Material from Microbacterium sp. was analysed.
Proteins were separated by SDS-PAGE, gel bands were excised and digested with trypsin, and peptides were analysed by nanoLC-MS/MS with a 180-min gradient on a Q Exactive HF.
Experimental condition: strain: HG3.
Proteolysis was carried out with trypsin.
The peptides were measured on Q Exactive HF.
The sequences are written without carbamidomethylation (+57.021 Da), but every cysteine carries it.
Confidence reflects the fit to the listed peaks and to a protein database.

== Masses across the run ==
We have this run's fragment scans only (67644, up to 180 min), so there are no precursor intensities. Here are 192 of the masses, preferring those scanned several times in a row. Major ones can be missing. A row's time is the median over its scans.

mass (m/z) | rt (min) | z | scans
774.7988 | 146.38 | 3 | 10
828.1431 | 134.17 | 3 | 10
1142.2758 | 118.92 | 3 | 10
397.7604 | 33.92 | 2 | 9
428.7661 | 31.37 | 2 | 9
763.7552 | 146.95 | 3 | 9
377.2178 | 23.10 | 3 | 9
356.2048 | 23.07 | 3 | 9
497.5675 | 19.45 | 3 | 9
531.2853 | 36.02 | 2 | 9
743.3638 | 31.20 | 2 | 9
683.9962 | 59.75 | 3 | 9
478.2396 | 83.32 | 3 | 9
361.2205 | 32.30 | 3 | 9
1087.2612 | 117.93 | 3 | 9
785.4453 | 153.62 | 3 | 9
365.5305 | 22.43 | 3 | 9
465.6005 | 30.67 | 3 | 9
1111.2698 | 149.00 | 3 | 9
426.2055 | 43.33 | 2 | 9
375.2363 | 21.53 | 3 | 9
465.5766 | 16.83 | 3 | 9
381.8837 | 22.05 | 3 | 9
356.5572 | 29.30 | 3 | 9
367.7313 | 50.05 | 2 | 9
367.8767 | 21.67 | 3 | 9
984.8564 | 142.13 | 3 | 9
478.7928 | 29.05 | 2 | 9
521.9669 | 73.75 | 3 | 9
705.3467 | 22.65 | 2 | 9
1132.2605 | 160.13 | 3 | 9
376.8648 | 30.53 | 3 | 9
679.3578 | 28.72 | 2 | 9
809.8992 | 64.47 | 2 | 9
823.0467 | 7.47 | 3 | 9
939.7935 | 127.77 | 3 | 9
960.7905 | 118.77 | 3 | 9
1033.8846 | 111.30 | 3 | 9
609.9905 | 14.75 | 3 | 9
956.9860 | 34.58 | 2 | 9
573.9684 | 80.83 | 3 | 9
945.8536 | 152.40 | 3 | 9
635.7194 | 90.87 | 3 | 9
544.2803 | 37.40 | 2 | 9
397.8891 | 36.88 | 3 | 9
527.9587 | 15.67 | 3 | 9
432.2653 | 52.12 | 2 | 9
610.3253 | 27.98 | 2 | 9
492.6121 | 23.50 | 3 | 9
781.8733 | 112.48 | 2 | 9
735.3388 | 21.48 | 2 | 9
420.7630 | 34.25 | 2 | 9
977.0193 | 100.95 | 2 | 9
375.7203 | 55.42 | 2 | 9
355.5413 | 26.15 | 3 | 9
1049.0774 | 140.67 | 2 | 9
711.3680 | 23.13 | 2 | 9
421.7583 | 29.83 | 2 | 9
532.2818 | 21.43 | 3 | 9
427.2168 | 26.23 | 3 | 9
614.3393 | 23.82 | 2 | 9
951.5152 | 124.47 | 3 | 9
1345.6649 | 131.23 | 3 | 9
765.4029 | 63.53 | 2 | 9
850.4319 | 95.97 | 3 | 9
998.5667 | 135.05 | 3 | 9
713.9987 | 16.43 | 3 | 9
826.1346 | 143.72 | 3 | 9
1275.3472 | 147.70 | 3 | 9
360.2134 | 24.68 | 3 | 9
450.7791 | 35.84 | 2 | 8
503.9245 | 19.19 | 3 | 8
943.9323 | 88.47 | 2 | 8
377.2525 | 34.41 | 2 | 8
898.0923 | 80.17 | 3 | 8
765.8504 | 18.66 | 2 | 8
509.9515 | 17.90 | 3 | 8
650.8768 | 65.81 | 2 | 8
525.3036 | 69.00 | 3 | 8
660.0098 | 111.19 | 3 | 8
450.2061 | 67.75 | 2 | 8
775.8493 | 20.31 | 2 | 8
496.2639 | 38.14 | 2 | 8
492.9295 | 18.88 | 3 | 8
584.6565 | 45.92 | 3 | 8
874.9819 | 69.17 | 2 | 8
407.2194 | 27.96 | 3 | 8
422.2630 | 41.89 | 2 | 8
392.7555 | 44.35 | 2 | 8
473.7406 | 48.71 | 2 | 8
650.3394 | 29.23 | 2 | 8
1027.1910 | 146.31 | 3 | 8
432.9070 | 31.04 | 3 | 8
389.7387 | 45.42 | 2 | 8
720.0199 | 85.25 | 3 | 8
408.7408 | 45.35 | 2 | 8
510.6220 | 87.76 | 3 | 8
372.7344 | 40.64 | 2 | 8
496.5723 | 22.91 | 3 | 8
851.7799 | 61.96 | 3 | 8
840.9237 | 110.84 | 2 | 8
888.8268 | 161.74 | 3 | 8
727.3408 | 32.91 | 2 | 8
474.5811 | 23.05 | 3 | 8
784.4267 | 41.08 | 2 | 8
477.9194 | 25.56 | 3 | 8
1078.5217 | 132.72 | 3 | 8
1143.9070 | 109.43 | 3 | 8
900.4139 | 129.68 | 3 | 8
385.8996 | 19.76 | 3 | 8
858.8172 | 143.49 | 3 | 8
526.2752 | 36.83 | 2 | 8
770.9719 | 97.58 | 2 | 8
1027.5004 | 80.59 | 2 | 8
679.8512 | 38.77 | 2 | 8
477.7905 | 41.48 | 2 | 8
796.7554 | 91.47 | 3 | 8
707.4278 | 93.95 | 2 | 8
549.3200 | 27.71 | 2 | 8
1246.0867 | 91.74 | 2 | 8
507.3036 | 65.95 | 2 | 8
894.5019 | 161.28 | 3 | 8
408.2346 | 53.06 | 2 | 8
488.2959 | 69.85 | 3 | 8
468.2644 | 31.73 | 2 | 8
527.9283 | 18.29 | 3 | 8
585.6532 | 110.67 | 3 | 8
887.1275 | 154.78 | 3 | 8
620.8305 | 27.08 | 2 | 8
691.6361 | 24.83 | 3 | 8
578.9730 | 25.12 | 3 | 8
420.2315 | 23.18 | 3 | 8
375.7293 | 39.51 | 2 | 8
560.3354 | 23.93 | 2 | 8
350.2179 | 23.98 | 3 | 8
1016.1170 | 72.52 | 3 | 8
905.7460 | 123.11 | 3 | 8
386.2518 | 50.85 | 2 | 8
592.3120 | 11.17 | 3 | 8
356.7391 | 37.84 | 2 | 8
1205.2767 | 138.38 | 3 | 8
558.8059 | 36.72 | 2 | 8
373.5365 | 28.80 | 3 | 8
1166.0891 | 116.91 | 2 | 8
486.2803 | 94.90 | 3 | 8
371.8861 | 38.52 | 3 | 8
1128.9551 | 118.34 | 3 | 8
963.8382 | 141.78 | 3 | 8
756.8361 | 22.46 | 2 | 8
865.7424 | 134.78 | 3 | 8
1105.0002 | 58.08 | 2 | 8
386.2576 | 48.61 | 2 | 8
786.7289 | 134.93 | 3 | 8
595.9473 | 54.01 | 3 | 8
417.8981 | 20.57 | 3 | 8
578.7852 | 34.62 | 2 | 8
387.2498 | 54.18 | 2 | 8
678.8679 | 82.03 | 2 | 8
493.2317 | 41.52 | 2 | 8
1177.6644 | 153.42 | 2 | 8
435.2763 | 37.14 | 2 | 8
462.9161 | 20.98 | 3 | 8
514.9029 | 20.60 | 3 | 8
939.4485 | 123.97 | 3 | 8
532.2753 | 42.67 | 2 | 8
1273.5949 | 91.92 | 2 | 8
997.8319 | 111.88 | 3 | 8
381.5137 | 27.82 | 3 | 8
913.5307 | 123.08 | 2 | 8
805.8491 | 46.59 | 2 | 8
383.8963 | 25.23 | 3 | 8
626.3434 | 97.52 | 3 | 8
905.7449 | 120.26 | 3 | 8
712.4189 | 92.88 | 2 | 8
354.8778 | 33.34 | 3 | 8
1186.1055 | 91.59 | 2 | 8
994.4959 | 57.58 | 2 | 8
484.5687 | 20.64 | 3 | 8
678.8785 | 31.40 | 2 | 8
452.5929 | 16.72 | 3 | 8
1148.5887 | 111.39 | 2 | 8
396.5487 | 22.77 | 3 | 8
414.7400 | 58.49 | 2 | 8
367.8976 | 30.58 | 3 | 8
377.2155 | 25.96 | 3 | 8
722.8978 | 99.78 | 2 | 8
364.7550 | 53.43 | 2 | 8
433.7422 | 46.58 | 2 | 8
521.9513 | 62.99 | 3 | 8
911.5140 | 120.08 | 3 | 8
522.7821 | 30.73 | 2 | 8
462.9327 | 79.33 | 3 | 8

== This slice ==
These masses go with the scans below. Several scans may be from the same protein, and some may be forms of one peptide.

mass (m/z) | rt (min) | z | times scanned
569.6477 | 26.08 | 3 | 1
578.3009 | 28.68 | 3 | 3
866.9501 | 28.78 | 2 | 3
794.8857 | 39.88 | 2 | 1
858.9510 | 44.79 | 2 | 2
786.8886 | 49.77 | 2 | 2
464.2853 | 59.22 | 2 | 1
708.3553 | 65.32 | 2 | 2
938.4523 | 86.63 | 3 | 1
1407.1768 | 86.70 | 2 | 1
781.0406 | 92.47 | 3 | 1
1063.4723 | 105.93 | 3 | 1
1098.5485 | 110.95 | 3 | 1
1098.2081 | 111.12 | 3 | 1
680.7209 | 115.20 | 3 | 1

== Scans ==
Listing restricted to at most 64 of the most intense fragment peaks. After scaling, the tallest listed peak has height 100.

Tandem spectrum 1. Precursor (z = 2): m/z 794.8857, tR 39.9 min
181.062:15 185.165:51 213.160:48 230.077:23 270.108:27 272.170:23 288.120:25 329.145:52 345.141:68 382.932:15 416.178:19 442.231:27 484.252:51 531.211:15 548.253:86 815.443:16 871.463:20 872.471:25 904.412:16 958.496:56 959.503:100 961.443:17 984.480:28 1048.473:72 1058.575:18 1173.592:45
Top hit: IVNDVSGGLADPEM[Oxidation]R, 90%
Assignments: 185.165 a2, 213.160 b2, 329.145 internal VND, 416.178 internal NDVS, 442.231 b4, 484.252 y4-CH4SO, 548.253 y4, 904.412 y8, 961.443 y9, 984.480 y10-CH4SO, 1048.473 y10

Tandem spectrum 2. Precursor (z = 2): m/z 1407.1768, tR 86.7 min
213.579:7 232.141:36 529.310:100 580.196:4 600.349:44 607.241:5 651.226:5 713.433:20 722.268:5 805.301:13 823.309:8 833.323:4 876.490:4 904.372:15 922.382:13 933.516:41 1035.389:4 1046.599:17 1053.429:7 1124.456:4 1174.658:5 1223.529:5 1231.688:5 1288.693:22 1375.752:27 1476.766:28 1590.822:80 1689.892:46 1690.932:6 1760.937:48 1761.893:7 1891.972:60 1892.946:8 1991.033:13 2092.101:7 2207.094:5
Top hit: AAYDDADTVMAVNTSGGQIGYLAPTVGR, 99%
Assignments: 232.141 y2, 529.310 y5, 600.349 y6, 607.241 b6, 713.433 y7, 722.268 b7, 805.301 b8-H2O, 823.309 b8, 876.490 y8, 904.372 b9-H2O, 922.382 b9, 933.516 y9, 1046.599 y10, 1053.429 b10, 1124.456 b11, 1174.658 y11, 1223.529 b12, 1231.688 y12, 1288.693 y13, 1375.752 y14, 1476.766 y15, 1590.822 y16, 1689.892 y17, 1760.937 y18, 1891.972 y19, 1991.033 y20, 2092.101 y21, 2207.094 y22

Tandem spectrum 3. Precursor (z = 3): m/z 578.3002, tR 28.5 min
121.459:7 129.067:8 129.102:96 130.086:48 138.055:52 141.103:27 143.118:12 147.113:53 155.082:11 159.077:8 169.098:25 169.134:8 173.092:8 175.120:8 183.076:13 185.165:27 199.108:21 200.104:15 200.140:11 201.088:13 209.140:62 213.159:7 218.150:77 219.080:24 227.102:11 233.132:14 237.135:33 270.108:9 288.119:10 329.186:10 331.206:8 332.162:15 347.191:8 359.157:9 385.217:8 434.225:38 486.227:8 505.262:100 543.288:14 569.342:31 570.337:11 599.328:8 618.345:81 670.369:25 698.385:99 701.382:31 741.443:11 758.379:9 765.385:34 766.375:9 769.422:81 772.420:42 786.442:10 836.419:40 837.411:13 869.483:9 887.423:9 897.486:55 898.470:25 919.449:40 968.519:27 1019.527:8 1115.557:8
Top hit: VLRAEEAQAM[Oxidation]IASEAK, 99%
Assignments: 129.102 y1-H2O, 130.086 y1-NH3, 147.113 y1, 159.077 internal AS, 173.092 internal AE-CO, 183.076 internal AE-H2O, 185.165 a2, 200.104 internal AQ, 200.140 y2-H2O, 201.088 internal AE, 213.159 b2, 218.150 y2, 219.080 internal AM[Oxidation], 270.108 internal ASE-H2O, 288.119 internal ASE, 329.186 y3-H2O, 332.162 internal AM[Oxidation]I, 347.191 y3, 359.157 internal ASEA, 385.217 b7 2+, 434.225 y4, 505.262 y5, 569.342 b5, 618.345 y6, 698.385 b6, 701.382 y7-CH4SO, 758.379 b14 2+, 765.385 y7, 769.422 b7, 772.420 y8-CH4SO, 836.419 y8, 869.483 a8, 897.486 b8, 968.519 b9, 1115.557 b10

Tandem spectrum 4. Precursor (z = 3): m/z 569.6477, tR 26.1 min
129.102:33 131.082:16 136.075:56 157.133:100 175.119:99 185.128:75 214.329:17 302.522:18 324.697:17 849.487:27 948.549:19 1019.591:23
Top hit: LAAGTHHAVYTSPLLR, 90%
Assignments: 136.075 Imm-Y, 157.133 a2, 175.119 y1, 185.128 b2, 849.487 y7, 948.549 y8, 1019.591 y9

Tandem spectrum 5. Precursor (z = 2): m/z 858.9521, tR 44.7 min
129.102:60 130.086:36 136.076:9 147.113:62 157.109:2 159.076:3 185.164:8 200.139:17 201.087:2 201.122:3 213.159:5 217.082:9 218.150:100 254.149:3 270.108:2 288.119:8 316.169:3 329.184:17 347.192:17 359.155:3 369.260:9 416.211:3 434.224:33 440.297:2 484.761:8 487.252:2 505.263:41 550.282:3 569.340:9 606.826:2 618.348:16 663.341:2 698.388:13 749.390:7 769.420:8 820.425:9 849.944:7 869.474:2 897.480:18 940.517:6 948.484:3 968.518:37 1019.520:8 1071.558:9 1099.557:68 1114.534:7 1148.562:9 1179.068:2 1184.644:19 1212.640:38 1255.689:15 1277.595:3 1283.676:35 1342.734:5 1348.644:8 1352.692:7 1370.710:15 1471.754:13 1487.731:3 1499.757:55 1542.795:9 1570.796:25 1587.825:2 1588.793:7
Against scan 3, this peptide measures about 15.99 Da lighter. Recurring here: that scan's b8, b9, y1, y2, y3, y4, y5 and y6. Moved by the same mass: scan 3's b10 to 1099.557, y7 to 749.390, y8 to 820.425.
Top hit: VLRAEEAQAMIASEAK, 99%
Assignments: 129.102 y1-H2O, 130.086 y1-NH3, 147.113 y1, 159.076 internal AS, 185.164 a2, 200.139 y2-H2O, 201.087 internal AE, 201.122 y2-NH3, 213.159 b2, 217.082 internal SE, 218.150 y2, 270.108 internal ASE-H2O, 288.119 internal ASE, 316.169 internal AMI, 329.184 y3-H2O, 347.192 y3, 359.155 internal ASEA, 369.260 b3, 416.211 y4-H2O, 434.224 y4, 440.297 b4, 484.761 b9 2+, 487.252 y5-H2O, 505.263 y5, 550.282 b10 2+, 569.340 b5, 606.826 b11 2+, 618.348 y6, 698.388 b6, 749.390 y7, 769.420 b7, 820.425 y8, 849.944 precursor-H2O 2+, 897.480 b8, 940.517 a9, 948.484 y9, 968.518 b9, 1019.520 y10, 1071.558 a10, 1099.557 b10, 1148.562 y11, 1184.644 a11, 1212.640 b11, 1255.689 a12, 1277.595 y12, 1283.676 b12, 1348.644 y13, 1352.692 b13-H2O, 1370.710 b13, 1471.754 a14, 1487.731 y14-NH3, 1499.757 b14, 1542.795 a15, 1570.796 b15

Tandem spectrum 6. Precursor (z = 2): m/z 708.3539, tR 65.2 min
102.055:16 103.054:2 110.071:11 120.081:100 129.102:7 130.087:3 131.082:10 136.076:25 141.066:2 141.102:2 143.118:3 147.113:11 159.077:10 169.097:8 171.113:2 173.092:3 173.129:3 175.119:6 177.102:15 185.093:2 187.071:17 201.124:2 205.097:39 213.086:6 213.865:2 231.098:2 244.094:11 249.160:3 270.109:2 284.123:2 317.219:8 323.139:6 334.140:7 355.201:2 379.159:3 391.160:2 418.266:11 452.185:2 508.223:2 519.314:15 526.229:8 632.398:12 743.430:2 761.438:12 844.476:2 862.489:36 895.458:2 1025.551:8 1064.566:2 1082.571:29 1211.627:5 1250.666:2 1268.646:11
Top hit: FGEGYTELTTGLK, 99%
Protein: WXG100 family type VII secretion target (MLI01_16300, A0A4Y4B7P8, Microbacterium maritypicum)
Assignments: 102.055 Imm-E, 120.081 Imm-F, 129.102 y1-H2O, 130.087 y1-NH3, 131.082 internal TG-CO, 136.076 Imm-Y, 141.066 internal TG-H2O, 143.118 internal GL-CO, 147.113 y1, 159.077 internal TG, 171.113 internal GL, 177.102 a2, 187.071 internal GE, 205.097 b2, 213.086 internal TE-H2O, 231.098 internal TE, 244.094 internal GEG, 317.219 y3, 334.140 b3, 391.160 b4, 418.266 y4, 519.314 y5, 632.398 y6, 743.430 y7-H2O, 761.438 y7, 844.476 y8-H2O, 862.489 y8, 1025.551 y9, 1064.566 y10-H2O, 1082.571 y10, 1268.646 y12

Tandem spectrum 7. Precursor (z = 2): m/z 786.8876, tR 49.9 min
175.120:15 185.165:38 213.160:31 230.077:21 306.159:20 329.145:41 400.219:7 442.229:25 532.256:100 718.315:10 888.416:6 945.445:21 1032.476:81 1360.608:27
Relative to scan 1, this peptide measures about 16.00 Da lighter. The peaks in common include scan 1's b2 and b4. Moved by the same mass: scan 1's y4 to 532.256, y8 to 888.416, y9 to 945.445, y10 to 1032.476.
Top hit: IVNDVSGGLADPEMR, 99%
Assignments: 175.120 y1, 185.165 a2, 213.160 b2, 230.077 internal ND, 306.159 y2, 329.145 internal VND, 442.229 b4, 532.256 y4, 718.315 y6, 888.416 y8, 945.445 y9, 1032.476 y10, 1360.608 y13

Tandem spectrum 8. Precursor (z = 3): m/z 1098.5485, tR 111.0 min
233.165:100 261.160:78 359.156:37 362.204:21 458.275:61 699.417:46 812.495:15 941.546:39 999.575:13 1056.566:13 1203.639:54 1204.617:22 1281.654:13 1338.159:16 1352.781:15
Top hit: LFTEQLDDWTLDGGRQVDFDELGALPVSR isolated at M+1, 80%; alternatively LFTEQLDDWTLDGGRQ[Deamidated]VDFDELGALPVSR, 5%
The extra dalton could be deamidation or an isotope peak.
Assignments, taking the likeliest candidate: 233.165 a2, 261.160 b2, 359.156 internal TEQ, 362.204 b3, 458.275 y4, 699.417 y7, 812.495 y8, 941.546 y9, 1056.566 y10, 1203.639 y11

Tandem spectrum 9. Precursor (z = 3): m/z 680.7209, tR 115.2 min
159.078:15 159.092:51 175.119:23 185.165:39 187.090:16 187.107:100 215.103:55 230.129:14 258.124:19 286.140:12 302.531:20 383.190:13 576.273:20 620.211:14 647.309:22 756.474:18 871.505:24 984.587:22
Top hit: DVAWLTELKIDGLAINLR, 90%
Assignments: 159.092 Imm-W, 175.119 y1, 187.107 a2, 215.103 b2, 230.129 internal AW-CO, 258.124 internal AW, 286.140 b3, 756.474 y7, 871.505 y8, 984.587 y9

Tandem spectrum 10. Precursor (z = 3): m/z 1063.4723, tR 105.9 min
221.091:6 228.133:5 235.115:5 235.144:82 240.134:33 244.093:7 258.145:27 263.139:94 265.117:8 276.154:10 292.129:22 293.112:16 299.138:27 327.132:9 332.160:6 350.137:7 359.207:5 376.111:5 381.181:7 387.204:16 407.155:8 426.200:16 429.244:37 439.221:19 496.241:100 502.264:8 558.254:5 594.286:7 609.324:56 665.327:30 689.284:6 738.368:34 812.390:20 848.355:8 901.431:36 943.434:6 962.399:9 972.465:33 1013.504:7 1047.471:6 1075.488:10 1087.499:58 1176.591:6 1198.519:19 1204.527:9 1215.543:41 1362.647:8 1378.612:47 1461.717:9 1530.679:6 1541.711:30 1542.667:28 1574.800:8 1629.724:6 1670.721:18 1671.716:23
Top hit: no peptide assigned
A peptide near this m/z would explain some peaks: AMMAFLVDAYVEEQVPNAK, charge 2, m/z 1063.52; its peaks: 429.244 y4, 1176.591 y10, 1362.647 y12, 1461.717 y13, 1574.800 y14

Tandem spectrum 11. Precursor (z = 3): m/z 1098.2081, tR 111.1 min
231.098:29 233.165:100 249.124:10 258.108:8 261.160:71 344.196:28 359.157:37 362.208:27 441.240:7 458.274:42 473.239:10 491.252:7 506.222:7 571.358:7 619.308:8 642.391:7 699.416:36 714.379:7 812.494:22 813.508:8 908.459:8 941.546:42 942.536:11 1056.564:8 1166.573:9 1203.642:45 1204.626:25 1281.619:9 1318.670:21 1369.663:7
Top hit: LFTEQLDDWTLDGGRQVDFDELGALPVSR, 99%
Assignments: 231.098 internal TE, 233.165 a2, 249.124 internal FT, 258.108 internal EQ, 261.160 b2, 344.196 b3-H2O, 359.157 internal TEQ, 362.208 b3, 441.240 y4-NH3, 458.274 y4, 473.239 b4-H2O, 491.252 b4, 506.222 internal FTEQ, 571.358 y5, 619.308 b5, 642.391 y6, 699.416 y7, 714.379 b6-H2O, 812.494 y8, 908.459 y17 2+, 941.546 y9, 1056.564 y10, 1203.642 y11, 1318.670 y12

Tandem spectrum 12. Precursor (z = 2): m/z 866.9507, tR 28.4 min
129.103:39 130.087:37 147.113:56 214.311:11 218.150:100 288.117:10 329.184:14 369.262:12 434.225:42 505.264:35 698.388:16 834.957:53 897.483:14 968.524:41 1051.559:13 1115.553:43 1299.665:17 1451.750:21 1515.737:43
The same neutral mass as scan 3, in a different charge state and at about the same time. The peaks in common include that scan's b6, b8, b9, b10, y1, y2, y4 and y5.
Top hit: VLRAEEAQAM[Oxidation]IASEAK, 99%
Assignments: 129.103 y1-H2O, 130.087 y1-NH3, 147.113 y1, 218.150 y2, 329.184 y3-H2O, 369.262 b3, 434.225 y4, 505.264 y5, 698.388 b6, 834.957 precursor-CH4SO 2+, 897.483 b8, 968.524 b9, 1051.559 b10-CH4SO, 1115.553 b10, 1299.665 b12, 1451.750 b14-CH4SO, 1515.737 b14

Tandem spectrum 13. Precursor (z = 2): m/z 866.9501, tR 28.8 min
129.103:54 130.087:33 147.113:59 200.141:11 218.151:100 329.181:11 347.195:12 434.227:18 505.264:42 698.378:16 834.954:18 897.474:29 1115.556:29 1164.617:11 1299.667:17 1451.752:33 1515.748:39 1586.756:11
The same precursor as scan 12 and at about the same time. Shared peaks include scan 12's b8, b10, b12, b14, y1, y2, y4 and y5.
Top hit: VLRAEEAQAM[Oxidation]IASEAK, 99%
Assignments: 129.103 y1-H2O, 130.087 y1-NH3, 147.113 y1, 200.141 y2-H2O, 218.151 y2, 329.181 y3-H2O, 347.195 y3, 434.227 y4, 505.264 y5, 698.378 b6, 834.954 precursor-CH4SO 2+, 897.474 b8, 1115.556 b10, 1299.667 b12, 1451.752 b14-CH4SO, 1515.748 b14, 1586.756 b15

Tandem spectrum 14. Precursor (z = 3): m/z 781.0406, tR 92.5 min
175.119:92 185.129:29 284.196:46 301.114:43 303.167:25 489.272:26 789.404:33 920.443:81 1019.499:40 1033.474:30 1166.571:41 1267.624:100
Top hit: IGDQVDPYWTFVMYHNSLR, 90%
Assignments: 175.119 y1, 301.114 internal GDQ, 489.272 y4, 789.404 y6, 920.443 y7, 1019.499 y8, 1166.571 y9, 1267.624 y10

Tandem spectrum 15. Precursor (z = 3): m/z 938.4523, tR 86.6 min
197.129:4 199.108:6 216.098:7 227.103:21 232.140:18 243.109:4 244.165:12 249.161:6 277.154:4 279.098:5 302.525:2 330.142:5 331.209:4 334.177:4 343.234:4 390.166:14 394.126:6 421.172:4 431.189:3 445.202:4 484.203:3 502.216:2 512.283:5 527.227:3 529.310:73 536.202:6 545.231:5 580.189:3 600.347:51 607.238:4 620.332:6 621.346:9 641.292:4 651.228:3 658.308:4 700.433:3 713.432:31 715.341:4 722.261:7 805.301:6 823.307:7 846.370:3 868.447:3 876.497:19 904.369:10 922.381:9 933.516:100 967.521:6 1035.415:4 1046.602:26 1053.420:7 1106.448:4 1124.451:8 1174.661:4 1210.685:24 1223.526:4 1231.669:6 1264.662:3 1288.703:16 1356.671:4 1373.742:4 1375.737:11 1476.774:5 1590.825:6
Same neutral mass as scan 2, in a different charge state and at about the same time. Recurring here: scan 2's y9, y10, y11, y12, y13, y14, y15 and y16.
Top hit: AAYDDADTVMAVNTSGGQIGYLAPTVGR, 99%
Assignments: 199.108 internal PT, 216.098 internal NT, 232.140 y2, 243.109 internal GGQ, 249.161 internal YL-CO, 277.154 internal YL, 279.098 internal YD, 330.142 internal SGGQ, 331.209 y3, 334.177 internal IGY, 394.126 internal YDD, 421.172 b4, 512.283 y5-NH3, 529.310 y5, 536.202 b5, 600.347 y6, 607.238 b6, 713.432 y7, 722.261 b7, 805.301 b8-H2O, 823.307 b8, 876.497 y8, 904.369 b9-H2O, 922.381 b9, 933.516 y9, 1035.415 b10-H2O, 1046.602 y10, 1053.420 b10, 1106.448 b11-H2O, 1124.451 b11, 1174.661 y11, 1223.526 b12, 1231.669 y12, 1288.703 y13, 1375.737 y14, 1476.774 y15, 1590.825 y16

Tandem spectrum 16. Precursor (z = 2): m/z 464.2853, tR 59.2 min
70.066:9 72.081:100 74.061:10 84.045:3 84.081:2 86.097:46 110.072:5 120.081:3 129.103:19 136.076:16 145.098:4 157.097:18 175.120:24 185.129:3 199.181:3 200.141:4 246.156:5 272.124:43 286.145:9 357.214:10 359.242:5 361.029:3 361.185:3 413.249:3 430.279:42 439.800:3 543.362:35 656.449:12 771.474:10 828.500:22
Top hit: VGDLLAIAR, 99%
Assignments: 72.081 Imm-V, 86.097 Imm-L/I, 129.103 a2, 157.097 b2, 175.120 y1, 185.129 internal LA, 246.156 y2, 272.124 b3, 359.242 y3, 413.249 y4-NH3, 430.279 y4, 543.362 y5, 656.449 y6, 771.474 y7, 828.500 y8

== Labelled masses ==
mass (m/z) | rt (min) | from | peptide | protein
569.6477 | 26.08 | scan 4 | LAAGTHHAVYTSPLLR | -
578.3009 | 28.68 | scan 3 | VLRAEEAQAM[Oxidation]IASEAK | -
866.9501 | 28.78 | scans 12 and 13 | VLRAEEAQAM[Oxidation]IASEAK | -
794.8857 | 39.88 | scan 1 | IVNDVSGGLADPEM[Oxidation]R | -
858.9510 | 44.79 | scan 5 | VLRAEEAQAMIASEAK | -
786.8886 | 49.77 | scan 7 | IVNDVSGGLADPEMR | -
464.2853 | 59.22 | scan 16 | VGDLLAIAR | -
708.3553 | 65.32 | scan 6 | FGEGYTELTTGLK | WXG100 family type VII secretion target (A0A4Y4B7P8)
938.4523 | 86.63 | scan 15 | AAYDDADTVMAVNTSGGQIGYLAPTVGR | -
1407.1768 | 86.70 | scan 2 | AAYDDADTVMAVNTSGGQIGYLAPTVGR | -
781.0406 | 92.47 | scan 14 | IGDQVDPYWTFVMYHNSLR | -
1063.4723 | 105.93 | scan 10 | not assigned | -
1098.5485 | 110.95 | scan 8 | LFTEQLDDWTLDGGRQVDFDELGALPVSR isolated at M+1 (uncertain) | -
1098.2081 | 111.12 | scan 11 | LFTEQLDDWTLDGGRQVDFDELGALPVSR | -
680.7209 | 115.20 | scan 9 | DVAWLTELKIDGLAINLR | -